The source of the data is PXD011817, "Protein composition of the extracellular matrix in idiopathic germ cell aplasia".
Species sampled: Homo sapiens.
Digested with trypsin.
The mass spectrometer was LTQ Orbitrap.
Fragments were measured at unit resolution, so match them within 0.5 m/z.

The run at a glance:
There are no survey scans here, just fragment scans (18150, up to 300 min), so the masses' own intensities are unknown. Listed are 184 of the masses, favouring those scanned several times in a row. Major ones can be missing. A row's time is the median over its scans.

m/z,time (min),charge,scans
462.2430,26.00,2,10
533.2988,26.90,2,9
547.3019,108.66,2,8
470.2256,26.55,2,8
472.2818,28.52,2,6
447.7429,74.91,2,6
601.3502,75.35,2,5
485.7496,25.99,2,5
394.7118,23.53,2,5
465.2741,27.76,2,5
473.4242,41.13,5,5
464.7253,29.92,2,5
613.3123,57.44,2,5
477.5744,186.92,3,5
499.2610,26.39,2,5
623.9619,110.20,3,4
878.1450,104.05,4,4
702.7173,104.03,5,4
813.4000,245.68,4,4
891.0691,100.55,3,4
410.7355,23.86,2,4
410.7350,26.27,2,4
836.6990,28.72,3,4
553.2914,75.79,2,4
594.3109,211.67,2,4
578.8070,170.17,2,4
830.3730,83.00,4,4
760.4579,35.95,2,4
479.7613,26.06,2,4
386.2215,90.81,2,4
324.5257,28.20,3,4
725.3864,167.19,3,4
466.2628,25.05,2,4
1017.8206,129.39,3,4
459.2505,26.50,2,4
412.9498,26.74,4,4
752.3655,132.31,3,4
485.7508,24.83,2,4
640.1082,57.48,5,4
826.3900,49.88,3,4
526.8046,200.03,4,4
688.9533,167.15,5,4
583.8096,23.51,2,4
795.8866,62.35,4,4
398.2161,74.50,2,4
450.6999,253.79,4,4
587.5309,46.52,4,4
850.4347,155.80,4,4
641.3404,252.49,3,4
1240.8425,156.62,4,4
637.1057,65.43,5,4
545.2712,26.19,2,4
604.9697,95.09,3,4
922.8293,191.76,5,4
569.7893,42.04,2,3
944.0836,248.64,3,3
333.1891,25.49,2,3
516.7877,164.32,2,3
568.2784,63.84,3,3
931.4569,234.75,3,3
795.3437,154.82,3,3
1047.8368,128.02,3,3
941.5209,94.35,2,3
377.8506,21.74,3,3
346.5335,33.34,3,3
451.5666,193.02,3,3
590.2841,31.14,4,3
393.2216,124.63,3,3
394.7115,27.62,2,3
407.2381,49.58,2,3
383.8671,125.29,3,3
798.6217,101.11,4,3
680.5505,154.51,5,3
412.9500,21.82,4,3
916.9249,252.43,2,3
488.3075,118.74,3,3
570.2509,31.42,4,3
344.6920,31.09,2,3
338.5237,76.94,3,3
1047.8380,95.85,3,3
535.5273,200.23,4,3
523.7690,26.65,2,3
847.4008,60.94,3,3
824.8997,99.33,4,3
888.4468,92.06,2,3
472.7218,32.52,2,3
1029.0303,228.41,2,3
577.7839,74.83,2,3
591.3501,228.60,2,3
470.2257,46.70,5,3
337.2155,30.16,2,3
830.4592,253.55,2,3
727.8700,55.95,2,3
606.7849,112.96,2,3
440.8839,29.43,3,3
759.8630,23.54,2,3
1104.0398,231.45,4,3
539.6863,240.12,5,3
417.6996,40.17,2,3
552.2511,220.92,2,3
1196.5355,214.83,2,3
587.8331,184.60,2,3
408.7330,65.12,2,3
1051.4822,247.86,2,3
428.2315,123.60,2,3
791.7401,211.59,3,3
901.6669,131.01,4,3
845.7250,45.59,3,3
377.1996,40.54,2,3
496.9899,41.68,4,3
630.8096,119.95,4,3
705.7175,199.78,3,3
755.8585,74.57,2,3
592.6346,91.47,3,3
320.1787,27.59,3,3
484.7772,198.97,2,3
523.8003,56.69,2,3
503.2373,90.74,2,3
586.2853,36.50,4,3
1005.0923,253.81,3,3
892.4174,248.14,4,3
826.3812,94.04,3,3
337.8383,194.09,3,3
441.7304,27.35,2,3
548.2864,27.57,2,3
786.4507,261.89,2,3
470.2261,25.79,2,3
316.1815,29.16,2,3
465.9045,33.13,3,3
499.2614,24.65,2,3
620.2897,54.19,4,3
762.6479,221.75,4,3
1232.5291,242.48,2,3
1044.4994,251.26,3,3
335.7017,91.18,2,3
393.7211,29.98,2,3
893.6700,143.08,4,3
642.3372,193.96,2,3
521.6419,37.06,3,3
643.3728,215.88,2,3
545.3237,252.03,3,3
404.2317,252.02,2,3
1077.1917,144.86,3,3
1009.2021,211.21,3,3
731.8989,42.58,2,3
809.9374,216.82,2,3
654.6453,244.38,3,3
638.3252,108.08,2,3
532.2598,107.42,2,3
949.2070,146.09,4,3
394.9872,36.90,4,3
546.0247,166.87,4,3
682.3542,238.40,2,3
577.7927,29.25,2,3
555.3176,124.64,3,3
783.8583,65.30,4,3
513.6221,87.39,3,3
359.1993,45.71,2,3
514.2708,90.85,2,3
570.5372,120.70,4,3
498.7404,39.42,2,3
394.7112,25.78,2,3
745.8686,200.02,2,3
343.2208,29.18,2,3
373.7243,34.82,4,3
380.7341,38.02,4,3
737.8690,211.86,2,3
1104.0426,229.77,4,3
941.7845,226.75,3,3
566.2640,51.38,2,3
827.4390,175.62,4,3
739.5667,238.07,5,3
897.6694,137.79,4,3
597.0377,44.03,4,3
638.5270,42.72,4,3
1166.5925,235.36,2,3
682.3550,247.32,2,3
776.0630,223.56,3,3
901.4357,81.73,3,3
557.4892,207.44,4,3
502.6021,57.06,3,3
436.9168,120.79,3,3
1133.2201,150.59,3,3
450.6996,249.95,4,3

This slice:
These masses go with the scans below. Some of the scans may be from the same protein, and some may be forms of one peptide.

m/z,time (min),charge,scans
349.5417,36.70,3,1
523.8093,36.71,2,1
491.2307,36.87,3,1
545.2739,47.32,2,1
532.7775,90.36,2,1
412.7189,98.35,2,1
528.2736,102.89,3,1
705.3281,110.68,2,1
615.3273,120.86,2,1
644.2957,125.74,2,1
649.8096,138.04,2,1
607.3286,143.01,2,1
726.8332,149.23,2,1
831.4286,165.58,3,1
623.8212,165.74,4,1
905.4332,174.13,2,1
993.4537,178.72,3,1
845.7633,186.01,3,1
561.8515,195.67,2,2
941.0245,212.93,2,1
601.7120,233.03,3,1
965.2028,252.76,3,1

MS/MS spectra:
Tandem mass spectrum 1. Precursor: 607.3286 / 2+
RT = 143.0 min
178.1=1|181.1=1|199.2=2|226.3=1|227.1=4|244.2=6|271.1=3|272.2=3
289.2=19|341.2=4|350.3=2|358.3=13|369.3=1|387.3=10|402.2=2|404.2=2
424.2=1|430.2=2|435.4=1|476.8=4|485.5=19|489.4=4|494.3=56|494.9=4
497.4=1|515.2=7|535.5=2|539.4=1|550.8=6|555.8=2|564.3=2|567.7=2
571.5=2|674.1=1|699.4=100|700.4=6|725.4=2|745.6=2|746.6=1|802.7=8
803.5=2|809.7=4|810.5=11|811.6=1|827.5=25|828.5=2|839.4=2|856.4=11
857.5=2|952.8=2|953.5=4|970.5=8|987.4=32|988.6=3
Explained peaks: 199.2 -> a2, 244.2 -> y2, 341.2 -> y3-NH3, 358.3 -> y3, 387.3 -> b3, 489.4 -> y4, 494.3 -> y8++, 515.2 -> b4, 550.8 -> y9++, 699.4 -> y6, 700.4 -> y6 isotope, 725.4 -> b6, 810.5 -> y7-NH3, 811.6 -> y7-NH3 isotope, 827.5 -> y7, 856.4 -> b7, 857.5 -> b7 isotope, 953.5 -> b8-NH3, 987.4 -> y8, 988.6 -> y8 isotope
Possible peptides:
- LLC(cam)QPLMNPK [confident, 99%]
Protein: Acrosomal protein KIAA1210 (KIAA1210, Q9ULL0)

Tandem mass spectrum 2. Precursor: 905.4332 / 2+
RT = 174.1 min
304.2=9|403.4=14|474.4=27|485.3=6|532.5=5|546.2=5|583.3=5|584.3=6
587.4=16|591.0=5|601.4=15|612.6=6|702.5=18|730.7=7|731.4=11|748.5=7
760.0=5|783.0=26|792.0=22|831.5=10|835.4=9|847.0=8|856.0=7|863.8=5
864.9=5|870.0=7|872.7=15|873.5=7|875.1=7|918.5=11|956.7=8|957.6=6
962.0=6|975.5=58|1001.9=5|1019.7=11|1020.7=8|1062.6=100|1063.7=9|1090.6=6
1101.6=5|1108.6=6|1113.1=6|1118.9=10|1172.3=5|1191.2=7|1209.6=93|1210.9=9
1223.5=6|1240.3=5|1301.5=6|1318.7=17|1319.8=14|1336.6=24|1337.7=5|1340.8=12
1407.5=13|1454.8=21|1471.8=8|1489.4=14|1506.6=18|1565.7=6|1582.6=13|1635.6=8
Explained peaks: 304.2 -> y2, 403.4 -> y3, 474.4 -> y4, 583.3 -> b5-H2O, 584.3 -> b5-NH3, 587.4 -> y5, 601.4 -> b5, 702.5 -> y6, 731.4 -> b6-NH3, 748.5 -> b6, 783.0 -> y14-H2O++, 792.0 -> y14++, 831.5 -> y7, 835.4 -> b7, 847.0 -> y15-H2O++, 856.0 -> y15++, 918.5 -> y8, 975.5 -> y9, 1062.6 -> y10, 1063.7 -> y10 isotope, 1090.6 -> b10-H2O, 1108.6 -> b10, 1209.6 -> y11, 1223.5 -> b11, 1318.7 -> b12-H2O, 1319.8 -> b12-H2O isotope, 1336.6 -> b12, 1337.7 -> b12 isotope, 1340.8 -> y12, 1407.5 -> b13, 1454.8 -> y13, 1506.6 -> b14, 1565.7 -> y14-NH3, 1582.6 -> y14, 1635.6 -> b15
Possible peptides:
- VQQNMFSGSEDIAVER [confident, 99%]
Protein: Acrosomal protein KIAA1210 (KIAA1210, Q9ULL0)

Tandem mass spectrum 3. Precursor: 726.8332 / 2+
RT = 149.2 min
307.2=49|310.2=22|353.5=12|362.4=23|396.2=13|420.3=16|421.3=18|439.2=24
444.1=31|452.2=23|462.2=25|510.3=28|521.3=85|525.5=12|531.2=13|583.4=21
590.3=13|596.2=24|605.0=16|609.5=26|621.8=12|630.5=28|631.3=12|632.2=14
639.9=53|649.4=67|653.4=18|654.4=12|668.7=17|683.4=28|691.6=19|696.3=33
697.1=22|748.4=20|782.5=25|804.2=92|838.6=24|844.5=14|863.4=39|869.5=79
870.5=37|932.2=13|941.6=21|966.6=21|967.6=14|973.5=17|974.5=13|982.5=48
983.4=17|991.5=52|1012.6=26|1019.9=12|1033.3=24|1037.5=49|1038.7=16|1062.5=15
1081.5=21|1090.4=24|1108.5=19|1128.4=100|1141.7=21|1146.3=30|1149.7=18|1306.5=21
Explained peaks: 307.2 -> y2, 420.3 -> y3, 444.1 -> b4-H2O, 462.2 -> b4, 521.3 -> y4, 590.3 -> b5, 639.9 -> y11++, 649.4 -> y5, 748.4 -> y6, 804.2 -> b7, 863.4 -> y7, 973.5 -> y8-H2O, 991.5 -> y8, 1062.5 -> y9, 1149.7 -> y10, 1306.5 -> b11
Possible peptides:
- (carb)-MESAQDVQTIC(cam)K [probable, 90%]
Protein: Acrosomal protein KIAA1210 (KIAA1210, Q9ULL0)

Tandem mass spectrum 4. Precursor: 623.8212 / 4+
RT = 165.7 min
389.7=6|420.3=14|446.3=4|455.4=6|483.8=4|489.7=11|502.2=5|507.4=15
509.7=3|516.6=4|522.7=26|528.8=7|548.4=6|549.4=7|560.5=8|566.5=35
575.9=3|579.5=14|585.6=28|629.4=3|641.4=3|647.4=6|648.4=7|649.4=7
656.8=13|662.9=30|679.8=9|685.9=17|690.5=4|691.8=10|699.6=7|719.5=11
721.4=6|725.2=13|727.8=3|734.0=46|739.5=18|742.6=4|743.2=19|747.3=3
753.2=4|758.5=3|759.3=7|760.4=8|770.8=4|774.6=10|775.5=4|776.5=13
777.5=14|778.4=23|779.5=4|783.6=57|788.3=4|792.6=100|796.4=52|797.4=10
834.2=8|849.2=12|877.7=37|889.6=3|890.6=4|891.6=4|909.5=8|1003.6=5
Explained peaks: 420.3 -> y4, 507.4 -> y5, 566.5 -> b16+++, 662.9 -> b19+++, 721.4 -> y7-H2O, 734.0 -> b14-H2O++, 739.5 -> y7, 743.2 -> b14++, 758.5 -> y15++, 778.4 -> y8-H2O, 783.6 -> b15-H2O++, 792.6 -> b15++, 796.4 -> y8, 797.4 -> y8 isotope, 849.2 -> b16++, 877.7 -> b17++, 909.5 -> y9
Possible peptides:
- EKPSGNVHQTFTASVLGMTSTTAK [confident, 99%]
Protein: Acrosomal protein KIAA1210 (KIAA1210, Q9ULL0)

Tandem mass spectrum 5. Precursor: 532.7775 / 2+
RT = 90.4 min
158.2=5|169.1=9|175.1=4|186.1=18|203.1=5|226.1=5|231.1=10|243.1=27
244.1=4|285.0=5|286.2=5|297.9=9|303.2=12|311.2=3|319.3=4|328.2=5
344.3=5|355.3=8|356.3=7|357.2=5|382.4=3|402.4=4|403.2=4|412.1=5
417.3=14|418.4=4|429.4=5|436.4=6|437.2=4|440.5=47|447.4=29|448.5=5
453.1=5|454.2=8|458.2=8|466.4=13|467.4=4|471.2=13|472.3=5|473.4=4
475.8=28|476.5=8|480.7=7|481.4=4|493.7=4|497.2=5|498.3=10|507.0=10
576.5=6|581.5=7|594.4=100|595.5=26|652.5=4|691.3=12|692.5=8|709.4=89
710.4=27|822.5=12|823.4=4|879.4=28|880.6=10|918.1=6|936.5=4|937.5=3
Explained peaks: 158.2 -> a2, 169.1 -> b2-NH3, 186.1 -> b2, 226.1 -> b3-NH3, 243.1 -> b3, 286.2 -> y2-NH3, 297.9 -> y5++, 303.2 -> y2, 328.2 -> a4, 355.3 -> y6++, 440.5 -> y8++, 447.4 -> y4, 448.5 -> y4 isotope, 454.2 -> b5-NH3, 471.2 -> b5, 472.3 -> b5 isotope, 475.8 -> y9++, 594.4 -> y5, 595.5 -> y5 isotope, 691.3 -> y6-H2O, 709.4 -> y6, 710.4 -> y6 isotope, 822.5 -> y7, 823.4 -> y7 isotope, 879.4 -> y8, 880.6 -> y8 isotope
Possible peptides:
- NAGIDFGSRK [probable, 90%]
Protein: Acrosomal protein KIAA1210 (KIAA1210, Q9ULL0)

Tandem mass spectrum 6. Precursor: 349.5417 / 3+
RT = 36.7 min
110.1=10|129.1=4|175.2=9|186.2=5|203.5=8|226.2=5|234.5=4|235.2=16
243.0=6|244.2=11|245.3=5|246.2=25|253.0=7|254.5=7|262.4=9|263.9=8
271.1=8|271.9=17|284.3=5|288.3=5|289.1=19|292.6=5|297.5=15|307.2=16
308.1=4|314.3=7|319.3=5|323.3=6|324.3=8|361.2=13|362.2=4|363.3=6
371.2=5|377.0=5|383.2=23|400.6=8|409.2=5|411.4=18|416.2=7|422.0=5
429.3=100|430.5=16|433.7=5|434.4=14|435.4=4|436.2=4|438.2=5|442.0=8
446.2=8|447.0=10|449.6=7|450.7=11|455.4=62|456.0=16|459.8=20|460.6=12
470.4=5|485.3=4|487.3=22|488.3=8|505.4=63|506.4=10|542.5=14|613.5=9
Explained peaks: 226.2 -> y2-H2O, 235.2 -> b2, 244.2 -> y2, 271.9 -> y5++, 411.4 -> y4-H2O, 429.3 -> y4, 434.4 -> b4, 435.4 -> b4 isotope, 455.4 -> y9++, 505.4 -> b5, 506.4 -> b5 isotope, 542.5 -> y5, 613.5 -> y6
Possible peptides:
- HPAQALGKPK [confident, 99%]
Protein: Acrosomal protein KIAA1210 (KIAA1210, Q9ULL0)

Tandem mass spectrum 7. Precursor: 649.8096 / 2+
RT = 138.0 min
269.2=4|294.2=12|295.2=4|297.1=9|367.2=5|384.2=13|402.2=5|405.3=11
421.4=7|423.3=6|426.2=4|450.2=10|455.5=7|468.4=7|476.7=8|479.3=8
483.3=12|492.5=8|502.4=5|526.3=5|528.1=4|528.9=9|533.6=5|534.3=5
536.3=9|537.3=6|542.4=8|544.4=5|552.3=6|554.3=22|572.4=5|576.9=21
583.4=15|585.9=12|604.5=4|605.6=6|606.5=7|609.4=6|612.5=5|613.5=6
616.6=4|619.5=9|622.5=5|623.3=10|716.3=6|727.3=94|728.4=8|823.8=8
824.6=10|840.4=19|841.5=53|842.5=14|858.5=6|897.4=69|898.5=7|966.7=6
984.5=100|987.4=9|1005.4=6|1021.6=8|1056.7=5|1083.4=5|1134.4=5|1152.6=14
Explained peaks: 294.2 -> y2, 297.1 -> b4-H2O, 384.2 -> b5-H2O, 402.2 -> b5, 405.3 -> y3-H2O, 423.3 -> y3, 542.4 -> y10++, 544.4 -> a7, 554.3 -> b7-H2O, 572.4 -> b7, 583.4 -> y4, 585.9 -> y11++, 623.3 -> y5-NH3, 716.3 -> b9, 727.3 -> y6, 728.4 -> y6 isotope, 840.4 -> y7, 858.5 -> b10-H2O, 897.4 -> y8, 898.5 -> y8 isotope, 984.5 -> y9, 987.4 -> b11-H2O, 1005.4 -> b11, 1152.6 -> b12
Possible peptides:
- GASVSGLSGC(cam)EFK [confident, 99%]
Protein: Acrosomal protein KIAA1210 (KIAA1210, Q9ULL0)

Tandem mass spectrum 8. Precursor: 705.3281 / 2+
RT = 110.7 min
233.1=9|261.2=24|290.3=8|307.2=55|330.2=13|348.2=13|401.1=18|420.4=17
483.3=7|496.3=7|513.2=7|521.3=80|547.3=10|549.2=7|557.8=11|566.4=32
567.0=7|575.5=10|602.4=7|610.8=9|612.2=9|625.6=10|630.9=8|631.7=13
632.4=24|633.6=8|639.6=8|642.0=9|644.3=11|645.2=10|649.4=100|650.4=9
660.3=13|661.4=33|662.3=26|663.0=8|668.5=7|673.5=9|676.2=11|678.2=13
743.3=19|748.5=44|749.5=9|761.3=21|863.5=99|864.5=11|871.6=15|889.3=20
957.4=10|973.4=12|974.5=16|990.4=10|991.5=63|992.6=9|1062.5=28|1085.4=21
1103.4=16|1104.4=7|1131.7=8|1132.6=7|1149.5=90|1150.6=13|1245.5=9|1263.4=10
Compared with scan 3, this peptide measures about 43.01 Da lighter. The peaks in common include that scan's y3, y4, y5, y6, y7, y8, y9 and y10. Shifted by that mass: that scan's b5 to 547.3, b7 to 761.3, b11 to 1263.4.
Explained peaks: 233.1 -> a2, 261.2 -> b2, 290.3 -> y2-NH3, 307.2 -> y2, 330.2 -> b3-H2O, 348.2 -> b3, 401.1 -> b4-H2O, 420.4 -> y3, 496.3 -> y8++, 521.3 -> y4, 547.3 -> b5, 566.4 -> y10-H2O++, 575.5 -> y10++, 630.9 -> y11-H2O++, 644.3 -> b6-H2O, 649.4 -> y5, 650.4 -> y5 isotope, 743.3 -> b7-H2O, 748.5 -> y6, 749.5 -> y6 isotope, 761.3 -> b7, 863.5 -> y7, 864.5 -> y7 isotope, 889.3 -> b8, 973.4 -> b9-NH3, 974.5 -> y8-NH3, 990.4 -> b9, 991.5 -> y8, 992.6 -> y8 isotope, 1062.5 -> y9, 1103.4 -> b10, 1104.4 -> b10 isotope, 1131.7 -> y10-H2O, 1149.5 -> y10, 1150.6 -> y10 isotope, 1245.5 -> b11-H2O, 1263.4 -> b11
Possible peptides:
- MESAQDVQTIC(cam)K [confident, 99%]
Protein: Acrosomal protein KIAA1210 (KIAA1210, Q9ULL0)

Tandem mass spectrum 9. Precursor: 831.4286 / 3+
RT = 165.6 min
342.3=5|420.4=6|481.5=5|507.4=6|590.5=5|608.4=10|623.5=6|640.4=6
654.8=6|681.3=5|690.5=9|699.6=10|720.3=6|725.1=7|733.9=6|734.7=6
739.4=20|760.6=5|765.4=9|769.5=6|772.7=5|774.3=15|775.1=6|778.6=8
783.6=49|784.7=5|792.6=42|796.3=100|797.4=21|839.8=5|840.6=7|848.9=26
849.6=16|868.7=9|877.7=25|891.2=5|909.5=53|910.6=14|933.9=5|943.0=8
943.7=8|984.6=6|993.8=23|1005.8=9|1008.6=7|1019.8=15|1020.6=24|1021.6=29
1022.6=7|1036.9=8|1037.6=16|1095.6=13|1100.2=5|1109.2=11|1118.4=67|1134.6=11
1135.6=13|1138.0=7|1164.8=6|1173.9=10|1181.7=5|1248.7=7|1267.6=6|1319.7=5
Same neutral mass as scan 4, in a different charge state and at about the same time. Shared peaks include that scan's b15++, b16++, b17++, y4, y5, y7, y8 and y9.
Explained peaks: 420.4 -> y4, 507.4 -> y5, 608.4 -> y6, 654.8 -> b12-H2O++, 690.5 -> b13-H2O++, 699.6 -> b13++, 733.9 -> b14-H2O++, 739.4 -> y7, 783.6 -> b15-H2O++, 792.6 -> b15++, 796.3 -> y8, 797.4 -> y8 isotope, 848.9 -> b16++, 868.7 -> b17-H2O++, 877.7 -> b17++, 891.2 -> y17++, 909.5 -> y9, 910.6 -> y9 isotope, 943.0 -> b18++, 984.6 -> b19-H2O++, 993.8 -> b19++, 1008.6 -> y10, 1095.6 -> y11, 1109.2 -> y22-H2O++, 1118.4 -> y22++, 1138.0 -> b22++, 1173.9 -> b23++, 1267.6 -> y13
Possible peptides:
- EKPSGNVHQTFTASVLGMTSTTAK [confident, 99%]
Protein: Acrosomal protein KIAA1210 (KIAA1210, Q9ULL0)

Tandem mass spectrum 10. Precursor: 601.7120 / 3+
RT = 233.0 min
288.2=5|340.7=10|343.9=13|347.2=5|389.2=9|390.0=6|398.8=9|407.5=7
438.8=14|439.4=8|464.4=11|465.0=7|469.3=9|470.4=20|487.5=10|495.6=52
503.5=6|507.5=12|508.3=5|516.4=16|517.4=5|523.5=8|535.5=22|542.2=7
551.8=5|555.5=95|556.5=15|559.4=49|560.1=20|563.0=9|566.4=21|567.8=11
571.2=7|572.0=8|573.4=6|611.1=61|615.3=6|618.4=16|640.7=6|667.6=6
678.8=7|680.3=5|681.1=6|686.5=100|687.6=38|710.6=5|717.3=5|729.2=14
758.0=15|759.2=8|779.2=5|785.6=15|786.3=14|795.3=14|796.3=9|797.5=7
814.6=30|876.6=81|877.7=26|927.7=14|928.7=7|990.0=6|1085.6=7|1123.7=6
Explained peaks: 340.7 -> b6++, 343.9 -> y6++, 347.2 -> y3, 438.8 -> b8++, 464.4 -> y8++, 470.4 -> b4, 495.6 -> b9++, 555.5 -> a5, 559.4 -> b10++, 566.4 -> b5-NH3, 611.1 -> y11++, 667.6 -> y12++, 686.5 -> y6, 687.6 -> y6 isotope, 729.2 -> b13++, 785.6 -> b14++, 814.6 -> y7, 876.6 -> b8, 877.7 -> b8 isotope, 927.7 -> y8, 928.7 -> y8 isotope, 1123.7 -> y10
Possible peptides:
- RLSIIPPVIQPEIISK [confident, 99%]
Protein: Acrosomal protein KIAA1210 (KIAA1210, Q9ULL0)

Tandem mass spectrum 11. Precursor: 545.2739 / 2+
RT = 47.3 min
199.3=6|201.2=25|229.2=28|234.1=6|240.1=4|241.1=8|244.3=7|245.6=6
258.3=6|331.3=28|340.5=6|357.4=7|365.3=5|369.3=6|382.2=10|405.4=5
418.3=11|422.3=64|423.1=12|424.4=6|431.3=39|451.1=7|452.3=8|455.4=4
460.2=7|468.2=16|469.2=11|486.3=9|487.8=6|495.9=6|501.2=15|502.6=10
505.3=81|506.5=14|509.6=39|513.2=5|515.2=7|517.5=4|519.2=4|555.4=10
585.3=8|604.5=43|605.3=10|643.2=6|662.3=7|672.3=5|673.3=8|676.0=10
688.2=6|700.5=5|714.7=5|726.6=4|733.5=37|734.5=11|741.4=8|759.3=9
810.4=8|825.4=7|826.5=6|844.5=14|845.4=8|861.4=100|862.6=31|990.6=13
Explained peaks: 201.2 -> a2, 229.2 -> b2, 244.3 -> y2, 331.3 -> y3, 357.4 -> b3, 418.3 -> y4, 422.3 -> y8-H2O++, 431.3 -> y8++, 468.2 -> b4-H2O, 486.3 -> b4, 495.9 -> y9++, 505.3 -> y5, 506.5 -> y5 isotope, 585.3 -> b5, 604.5 -> y6, 605.3 -> y6 isotope, 672.3 -> b6, 733.5 -> y7, 734.5 -> y7 isotope, 741.4 -> b7-H2O, 759.3 -> b7, 844.5 -> y8-NH3, 845.4 -> y8-NH3 isotope, 861.4 -> y8, 990.6 -> y9
Possible peptides:
- VEQEVSSSPK [probable, 90%]
Protein: Acrosomal protein KIAA1210 (KIAA1210, Q9ULL0)

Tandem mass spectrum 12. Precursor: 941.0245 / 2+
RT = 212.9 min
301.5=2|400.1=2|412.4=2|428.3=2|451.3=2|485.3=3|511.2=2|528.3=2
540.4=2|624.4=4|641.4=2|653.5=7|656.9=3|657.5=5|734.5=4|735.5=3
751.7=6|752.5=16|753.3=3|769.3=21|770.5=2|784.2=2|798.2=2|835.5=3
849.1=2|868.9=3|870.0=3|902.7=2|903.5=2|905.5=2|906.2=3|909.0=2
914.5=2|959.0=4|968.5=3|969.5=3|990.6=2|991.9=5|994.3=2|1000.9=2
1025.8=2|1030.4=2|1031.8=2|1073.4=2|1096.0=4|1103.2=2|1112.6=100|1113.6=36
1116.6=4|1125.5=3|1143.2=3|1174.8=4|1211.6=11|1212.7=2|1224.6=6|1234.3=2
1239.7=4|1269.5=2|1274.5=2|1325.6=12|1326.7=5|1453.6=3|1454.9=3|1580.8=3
Explained peaks: 428.3 -> b5, 528.3 -> a6, 752.5 -> b8-NH3, 753.3 -> b8-NH3 isotope, 769.3 -> b8, 770.5 -> b8 isotope, 868.9 -> y17++, 1112.6 -> y11, 1113.6 -> y11 isotope, 1125.5 -> b12, 1211.6 -> y12, 1212.7 -> y12 isotope, 1224.6 -> b13, 1325.6 -> y13, 1326.7 -> y13 isotope, 1580.8 -> b16
Possible peptides:
- SGAVLQNVPTSAVWVAGPK [confident, 99%]
Protein: Acrosomal protein KIAA1210 (KIAA1210, Q9ULL0)

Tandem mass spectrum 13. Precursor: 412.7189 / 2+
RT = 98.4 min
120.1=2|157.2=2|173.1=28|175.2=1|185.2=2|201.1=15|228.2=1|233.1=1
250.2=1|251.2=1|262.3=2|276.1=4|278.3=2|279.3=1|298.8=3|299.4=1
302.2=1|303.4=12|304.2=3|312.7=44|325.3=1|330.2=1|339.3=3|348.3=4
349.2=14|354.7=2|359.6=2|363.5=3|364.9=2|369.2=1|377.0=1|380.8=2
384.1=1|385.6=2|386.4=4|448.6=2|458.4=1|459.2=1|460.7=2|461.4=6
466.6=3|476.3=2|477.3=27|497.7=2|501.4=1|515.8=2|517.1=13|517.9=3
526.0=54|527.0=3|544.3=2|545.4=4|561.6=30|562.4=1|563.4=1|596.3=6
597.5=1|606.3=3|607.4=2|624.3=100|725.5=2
Explained peaks: 120.1 -> Imm-F, 173.1 -> a2, 201.1 -> b2, 312.7 -> y5++, 348.3 -> b3, 349.2 -> y3, 477.3 -> y4, 545.4 -> b5-H2O, 606.3 -> y5-H2O, 607.4 -> y5-H2O isotope, 624.3 -> y5
Possible peptides:
- SLFQSSR [confident, 99%]
Protein: Acrosomal protein KIAA1210 (KIAA1210, Q9ULL0)

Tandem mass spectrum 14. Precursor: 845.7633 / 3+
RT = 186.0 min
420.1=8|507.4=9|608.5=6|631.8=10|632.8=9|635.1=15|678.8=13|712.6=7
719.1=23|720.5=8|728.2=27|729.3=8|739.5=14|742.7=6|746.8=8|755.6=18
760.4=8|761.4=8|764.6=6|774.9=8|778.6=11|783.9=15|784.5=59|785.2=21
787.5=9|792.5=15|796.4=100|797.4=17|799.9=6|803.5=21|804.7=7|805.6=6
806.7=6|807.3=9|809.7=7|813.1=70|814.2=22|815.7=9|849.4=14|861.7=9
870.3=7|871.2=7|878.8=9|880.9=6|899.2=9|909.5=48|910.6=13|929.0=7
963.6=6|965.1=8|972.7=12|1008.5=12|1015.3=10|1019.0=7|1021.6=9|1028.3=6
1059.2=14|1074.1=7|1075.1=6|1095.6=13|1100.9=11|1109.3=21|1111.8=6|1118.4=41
Explained peaks: -
Possible peptides: no confident match

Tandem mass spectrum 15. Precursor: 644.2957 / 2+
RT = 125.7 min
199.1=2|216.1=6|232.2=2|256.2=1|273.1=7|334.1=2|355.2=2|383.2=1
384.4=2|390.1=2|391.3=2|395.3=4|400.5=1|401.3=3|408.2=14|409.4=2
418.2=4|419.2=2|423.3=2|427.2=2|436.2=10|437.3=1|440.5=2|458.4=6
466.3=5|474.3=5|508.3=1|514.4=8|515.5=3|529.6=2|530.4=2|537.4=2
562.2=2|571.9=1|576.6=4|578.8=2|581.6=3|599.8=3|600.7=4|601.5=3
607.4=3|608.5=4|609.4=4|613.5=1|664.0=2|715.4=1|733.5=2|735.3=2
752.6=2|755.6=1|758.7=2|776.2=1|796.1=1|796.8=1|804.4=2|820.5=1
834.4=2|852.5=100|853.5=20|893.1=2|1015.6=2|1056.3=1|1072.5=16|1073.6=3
Explained peaks: 216.1 -> b2, 273.1 -> b3, 395.3 -> y3, 408.2 -> a4, 418.2 -> b4-H2O, 436.2 -> b4, 437.3 -> b4 isotope, 466.3 -> y4, 537.4 -> y5, 834.4 -> y8-H2O, 852.5 -> y8, 853.5 -> y8 isotope, 1015.6 -> y9, 1072.5 -> y10, 1073.6 -> y10 isotope
Possible peptides:
- SQGYPMSAAYGR [confident, 99%]
Protein: Acrosomal protein KIAA1210 (KIAA1210, Q9ULL0)

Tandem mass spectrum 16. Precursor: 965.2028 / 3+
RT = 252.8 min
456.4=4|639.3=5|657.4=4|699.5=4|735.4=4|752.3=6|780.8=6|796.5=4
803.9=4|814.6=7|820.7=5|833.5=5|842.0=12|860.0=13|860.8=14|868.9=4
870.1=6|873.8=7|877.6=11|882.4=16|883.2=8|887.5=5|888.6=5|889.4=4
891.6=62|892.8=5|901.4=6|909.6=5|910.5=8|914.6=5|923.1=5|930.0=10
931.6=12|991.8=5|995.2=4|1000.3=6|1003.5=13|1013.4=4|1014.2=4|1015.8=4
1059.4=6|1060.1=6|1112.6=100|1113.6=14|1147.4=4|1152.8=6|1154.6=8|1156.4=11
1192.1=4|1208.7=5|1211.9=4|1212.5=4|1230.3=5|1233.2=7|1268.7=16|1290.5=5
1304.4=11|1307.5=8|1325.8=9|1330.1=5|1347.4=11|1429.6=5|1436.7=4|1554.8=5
Explained peaks: 657.4 -> y6, 842.0 -> b18++, 860.0 -> y17-H2O++, 882.4 -> b10, 891.6 -> b19++, 914.6 -> y9, 1013.4 -> b11, 1112.6 -> y11, 1113.6 -> y11 isotope, 1154.6 -> y24-H2O++, 1325.8 -> y13 or b28++
Possible peptides:
- SKVPGVVSGAMSGAVLQNVPTSAVWVAGPK [probable, 90%]
Protein: Acrosomal protein KIAA1210 (KIAA1210, Q9ULL0)

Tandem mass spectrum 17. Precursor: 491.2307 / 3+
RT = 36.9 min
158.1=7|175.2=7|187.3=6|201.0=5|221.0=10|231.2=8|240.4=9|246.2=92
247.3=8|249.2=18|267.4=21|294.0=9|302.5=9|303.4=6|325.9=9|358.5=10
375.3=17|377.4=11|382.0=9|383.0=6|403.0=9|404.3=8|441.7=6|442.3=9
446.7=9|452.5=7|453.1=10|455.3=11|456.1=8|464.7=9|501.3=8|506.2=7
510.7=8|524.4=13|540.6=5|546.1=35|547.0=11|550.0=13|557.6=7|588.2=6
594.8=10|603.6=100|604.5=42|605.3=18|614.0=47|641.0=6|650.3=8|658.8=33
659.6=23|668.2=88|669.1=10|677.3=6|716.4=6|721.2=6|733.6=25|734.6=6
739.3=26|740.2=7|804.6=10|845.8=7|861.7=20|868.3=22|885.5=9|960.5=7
Explained peaks: 158.1 -> y1-NH3, 175.2 -> y1, 246.2 -> y2, 249.2 -> b2-H2O, 267.4 -> b2, 325.9 -> b7-H2O++, 375.3 -> y3, 403.0 -> y7++ or y12+++, 453.1 -> b4, 506.2 -> b5-H2O, 510.7 -> y10++, 524.4 -> b5, 546.1 -> y11++, 603.6 -> y12++, 614.0 -> b12++, 650.3 -> b7-H2O, 668.2 -> y13++, 716.4 -> y6-NH3, 733.6 -> y6, 734.6 -> y6 isotope, 739.3 -> b8, 740.2 -> b8 isotope, 804.6 -> y7, 861.7 -> y8, 868.3 -> b9
Possible peptides:
- HEDAASGAEKTEAR [probable, 90%]
Protein: Acrosomal protein KIAA1210 (KIAA1210, Q9ULL0)

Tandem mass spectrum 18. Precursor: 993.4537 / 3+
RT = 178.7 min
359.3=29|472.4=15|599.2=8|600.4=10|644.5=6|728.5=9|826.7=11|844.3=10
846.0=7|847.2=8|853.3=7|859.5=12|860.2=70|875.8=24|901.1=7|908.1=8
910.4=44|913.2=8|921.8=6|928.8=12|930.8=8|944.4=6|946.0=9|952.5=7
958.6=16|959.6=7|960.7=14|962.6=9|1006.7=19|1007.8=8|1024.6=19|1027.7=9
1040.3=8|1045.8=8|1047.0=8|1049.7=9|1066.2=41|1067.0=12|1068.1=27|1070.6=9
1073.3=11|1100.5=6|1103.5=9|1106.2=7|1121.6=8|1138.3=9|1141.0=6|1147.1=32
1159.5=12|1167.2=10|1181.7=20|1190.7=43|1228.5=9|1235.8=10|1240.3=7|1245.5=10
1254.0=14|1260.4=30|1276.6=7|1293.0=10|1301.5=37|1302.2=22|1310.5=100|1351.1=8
Explained peaks: 359.3 -> y3, 472.4 -> y4, 600.4 -> y5, 728.5 -> y6, 859.5 -> y7, 860.2 -> y14++, 910.4 -> y15++, 958.6 -> y16-H2O++, 1006.7 -> y8, 1007.8 -> y8 isotope, 1024.6 -> y17++, 1068.1 -> y18++, 1103.5 -> y19++, 1121.6 -> y9, 1138.3 -> y20-H2O++, 1147.1 -> y20++, 1159.5 -> b11, 1190.7 -> y21++, 1240.3 -> y22++, 1254.0 -> b22++, 1260.4 -> b12, 1301.5 -> b23-H2O++, 1310.5 -> b23++
Possible peptides:
- NQQEVSSASNNTPEEQNDFMQQLPSR [confident, 99%]
Protein: Acrosomal protein KIAA1210 (KIAA1210, Q9ULL0)

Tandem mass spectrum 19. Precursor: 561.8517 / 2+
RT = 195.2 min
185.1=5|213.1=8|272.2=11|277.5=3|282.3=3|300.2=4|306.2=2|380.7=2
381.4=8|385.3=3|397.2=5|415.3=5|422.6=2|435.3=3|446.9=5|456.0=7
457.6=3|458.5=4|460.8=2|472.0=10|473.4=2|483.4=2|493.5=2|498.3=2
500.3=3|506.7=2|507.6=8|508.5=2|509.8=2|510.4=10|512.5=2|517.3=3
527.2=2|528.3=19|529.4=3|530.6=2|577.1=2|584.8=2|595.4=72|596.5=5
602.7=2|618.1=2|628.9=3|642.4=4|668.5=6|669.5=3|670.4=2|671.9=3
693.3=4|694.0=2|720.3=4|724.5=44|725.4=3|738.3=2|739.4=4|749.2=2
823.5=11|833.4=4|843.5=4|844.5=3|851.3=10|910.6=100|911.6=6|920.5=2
Explained peaks: 185.1 -> a2, 213.1 -> b2, 272.2 -> y2 or a3, 282.3 -> b3-H2O, 300.2 -> b3, 381.4 -> b4-H2O, 385.3 -> y3, 498.3 -> y4, 500.3 -> a5, 510.4 -> b5-H2O, 528.3 -> b5, 529.4 -> b5 isotope, 595.4 -> y5, 596.5 -> y5 isotope, 724.5 -> y6, 725.4 -> y6 isotope, 823.5 -> y7, 910.6 -> y8, 911.6 -> y8 isotope
Possible peptides:
- VISVEPLLPR [confident, 99%]
Protein: Acrosomal protein KIAA1210 (KIAA1210, Q9ULL0)

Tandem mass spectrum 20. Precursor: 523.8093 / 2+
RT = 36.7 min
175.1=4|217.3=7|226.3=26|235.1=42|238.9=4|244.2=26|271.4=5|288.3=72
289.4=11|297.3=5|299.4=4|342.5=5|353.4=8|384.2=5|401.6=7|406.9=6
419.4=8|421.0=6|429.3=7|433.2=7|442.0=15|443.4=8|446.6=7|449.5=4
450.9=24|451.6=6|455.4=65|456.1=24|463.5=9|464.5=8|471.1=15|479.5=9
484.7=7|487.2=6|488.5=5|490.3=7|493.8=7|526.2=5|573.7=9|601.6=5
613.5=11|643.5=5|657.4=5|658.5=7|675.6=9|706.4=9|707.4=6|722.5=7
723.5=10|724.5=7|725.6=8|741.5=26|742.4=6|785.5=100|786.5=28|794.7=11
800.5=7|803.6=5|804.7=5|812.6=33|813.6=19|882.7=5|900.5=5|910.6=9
The same neutral mass as scan 6, at another charge and at about the same time. Shared peaks include scan 6's b2, y2, y4, y6 and y9++.
Explained peaks: 217.3 -> b2-H2O, 235.1 -> b2, 244.2 -> y2, 288.3 -> b3-H2O, 406.9 -> y8++, 429.3 -> y4, 450.9 -> b9++, 455.4 -> y9++, 487.2 -> b5-H2O, 613.5 -> y6, 657.4 -> b7-H2O, 658.5 -> b7-NH3, 723.5 -> y7-H2O, 741.5 -> y7, 742.4 -> y7 isotope, 785.5 -> b8-H2O, 786.5 -> b8-H2O isotope, 803.6 -> b8, 812.6 -> y8, 813.6 -> y8 isotope, 900.5 -> b9
Possible peptides:
- HPAQALGKPK [confident, 99%]
Protein: Acrosomal protein KIAA1210 (KIAA1210, Q9ULL0)

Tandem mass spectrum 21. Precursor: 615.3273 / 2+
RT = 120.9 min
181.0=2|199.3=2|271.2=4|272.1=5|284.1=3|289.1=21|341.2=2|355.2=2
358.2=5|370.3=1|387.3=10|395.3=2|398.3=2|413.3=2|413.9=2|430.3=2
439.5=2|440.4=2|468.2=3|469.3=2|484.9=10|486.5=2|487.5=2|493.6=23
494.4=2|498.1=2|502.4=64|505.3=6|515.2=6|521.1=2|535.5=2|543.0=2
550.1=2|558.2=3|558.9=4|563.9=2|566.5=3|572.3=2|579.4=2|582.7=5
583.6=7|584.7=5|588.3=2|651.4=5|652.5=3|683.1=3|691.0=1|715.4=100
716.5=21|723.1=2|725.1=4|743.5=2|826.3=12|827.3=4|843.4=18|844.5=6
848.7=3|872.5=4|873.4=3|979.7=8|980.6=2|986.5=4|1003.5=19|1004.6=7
Compared with scan 1, this peptide measures about 16.00 Da heavier. The peaks in common include that scan's b3, b4 and y3. Moved by the same mass: that scan's b7 to 872.5, y4 to 505.3, y6 to 715.4, y7 to 843.4, y8 to 1003.5.
Explained peaks: 199.3 -> a2, 358.2 -> y3, 387.3 -> b3, 502.4 -> y8++, 505.3 -> y4, 515.2 -> b4, 558.9 -> y9++, 715.4 -> y6, 716.5 -> y6 isotope, 843.4 -> y7, 872.5 -> b7, 1003.5 -> y8, 1004.6 -> y8 isotope
Possible peptides:
- LLC(cam)QPLM(ox)NPK [confident, 99%]
Protein: Acrosomal protein KIAA1210 (KIAA1210, Q9ULL0)

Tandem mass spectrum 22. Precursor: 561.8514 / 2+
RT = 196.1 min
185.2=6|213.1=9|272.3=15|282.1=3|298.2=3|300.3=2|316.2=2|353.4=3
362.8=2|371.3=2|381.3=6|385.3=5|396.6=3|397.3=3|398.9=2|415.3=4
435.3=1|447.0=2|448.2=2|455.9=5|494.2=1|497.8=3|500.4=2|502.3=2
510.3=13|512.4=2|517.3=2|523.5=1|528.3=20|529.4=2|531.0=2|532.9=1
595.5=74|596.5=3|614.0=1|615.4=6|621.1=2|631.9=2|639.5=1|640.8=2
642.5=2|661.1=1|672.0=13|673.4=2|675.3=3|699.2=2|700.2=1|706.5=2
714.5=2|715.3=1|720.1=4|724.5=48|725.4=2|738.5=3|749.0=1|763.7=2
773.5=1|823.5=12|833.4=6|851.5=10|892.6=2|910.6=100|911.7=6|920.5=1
The same precursor as scan 19. The peaks in common include scan 19's b2, b3, b5, y3, y5, y6, y7 and y8.
Explained peaks: 185.2 -> a2, 213.1 -> b2, 272.3 -> a3 or y2, 282.1 -> b3-H2O, 298.2 -> y5++, 300.3 -> b3, 381.3 -> b4-H2O, 385.3 -> y3, 455.9 -> y8++, 510.3 -> b5-H2O, 528.3 -> b5, 529.4 -> b5 isotope, 595.5 -> y5, 596.5 -> y5 isotope, 724.5 -> y6, 725.4 -> y6 isotope, 738.5 -> b7, 823.5 -> y7, 851.5 -> b8, 892.6 -> y8-H2O, 910.6 -> y8, 911.7 -> y8 isotope
Possible peptides:
- VISVEPLLPR [confident, 99%]
Protein: Acrosomal protein KIAA1210 (KIAA1210, Q9ULL0)

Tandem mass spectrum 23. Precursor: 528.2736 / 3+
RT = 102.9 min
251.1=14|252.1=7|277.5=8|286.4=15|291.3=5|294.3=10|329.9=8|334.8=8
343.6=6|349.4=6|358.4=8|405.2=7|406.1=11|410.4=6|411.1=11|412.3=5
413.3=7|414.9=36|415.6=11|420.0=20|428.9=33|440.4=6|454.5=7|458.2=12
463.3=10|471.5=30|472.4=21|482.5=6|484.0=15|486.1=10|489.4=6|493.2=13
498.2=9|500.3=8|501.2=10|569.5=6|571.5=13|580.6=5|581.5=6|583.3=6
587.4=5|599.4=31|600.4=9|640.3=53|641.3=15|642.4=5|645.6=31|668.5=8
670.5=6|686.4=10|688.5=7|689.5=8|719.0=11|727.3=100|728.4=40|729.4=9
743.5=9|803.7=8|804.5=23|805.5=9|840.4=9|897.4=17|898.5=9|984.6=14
Compared with scan 7, the neutral mass is about 284.19 Da heavier. The peaks in common include that scan's y2, y4, y6, y7, y8 and y9. Moved by the same mass: scan 7's b5 to 686.4 (b7 here).
Explained peaks: 286.4 -> b9+++, 294.3 -> y2, 405.2 -> y3-H2O, 413.3 -> b4, 428.9 -> b9++, 463.3 -> b10-H2O++, 500.3 -> b5, 501.2 -> b11++, 583.3 -> y4, 599.4 -> b6, 600.4 -> b6 isotope, 640.3 -> y5, 641.3 -> y5 isotope, 645.6 -> b13++, 668.5 -> b7-H2O, 686.4 -> b7, 719.0 -> b14++, 727.3 -> y6, 728.4 -> y6 isotope, 743.5 -> b8, 840.4 -> y7, 897.4 -> y8, 898.5 -> y8 isotope, 984.6 -> y9
Possible peptides:
- RKGASVSGLSGC(cam)EFK [confident, 99%]
Protein: Acrosomal protein KIAA1210 (KIAA1210, Q9ULL0)

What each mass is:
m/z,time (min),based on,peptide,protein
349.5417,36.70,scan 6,HPAQALGKPK,KIAA1210
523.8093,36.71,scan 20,HPAQALGKPK,KIAA1210
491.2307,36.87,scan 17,HEDAASGAEKTEAR,KIAA1210
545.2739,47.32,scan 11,VEQEVSSSPK,KIAA1210
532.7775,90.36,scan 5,NAGIDFGSRK,KIAA1210
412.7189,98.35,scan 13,SLFQSSR,KIAA1210
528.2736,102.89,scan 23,RKGASVSGLSGC(cam)EFK,KIAA1210
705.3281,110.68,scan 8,MESAQDVQTIC(cam)K,KIAA1210
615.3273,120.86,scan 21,LLC(cam)QPLM(ox)NPK,KIAA1210
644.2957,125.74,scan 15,SQGYPMSAAYGR,KIAA1210
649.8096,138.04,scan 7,GASVSGLSGC(cam)EFK,KIAA1210
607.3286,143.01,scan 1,LLC(cam)QPLMNPK,KIAA1210
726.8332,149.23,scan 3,(carb)-MESAQDVQTIC(cam)K,KIAA1210
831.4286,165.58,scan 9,EKPSGNVHQTFTASVLGMTSTTAK,KIAA1210
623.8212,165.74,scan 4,EKPSGNVHQTFTASVLGMTSTTAK,KIAA1210
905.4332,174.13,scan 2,VQQNMFSGSEDIAVER,KIAA1210
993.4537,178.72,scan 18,NQQEVSSASNNTPEEQNDFMQQLPSR,KIAA1210
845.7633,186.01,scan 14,not assigned,-
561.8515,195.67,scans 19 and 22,VISVEPLLPR,KIAA1210
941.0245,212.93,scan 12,SGAVLQNVPTSAVWVAGPK,KIAA1210
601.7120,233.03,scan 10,RLSIIPPVIQPEIISK,KIAA1210
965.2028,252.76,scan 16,SKVPGVVSGAMSGAVLQNVPTSAVWVAGPK,KIAA1210

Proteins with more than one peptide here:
- Scans 1, 2, 3, 4, 5, 6, 7, 8, 9, 10, 11, 12, 13, 15, 16, 17, 18, 19, 20, 21, 22 and 23: 17 peptides of Acrosomal protein KIAA1210 (KIAA1210, Q9ULL0). These scans cover residues 272-301, 312-327, 524-535, 539-553, 621-630, 653-666, 719-754, 766-772, 877-912, 959-968 and 985-1020 of its 1709 residues.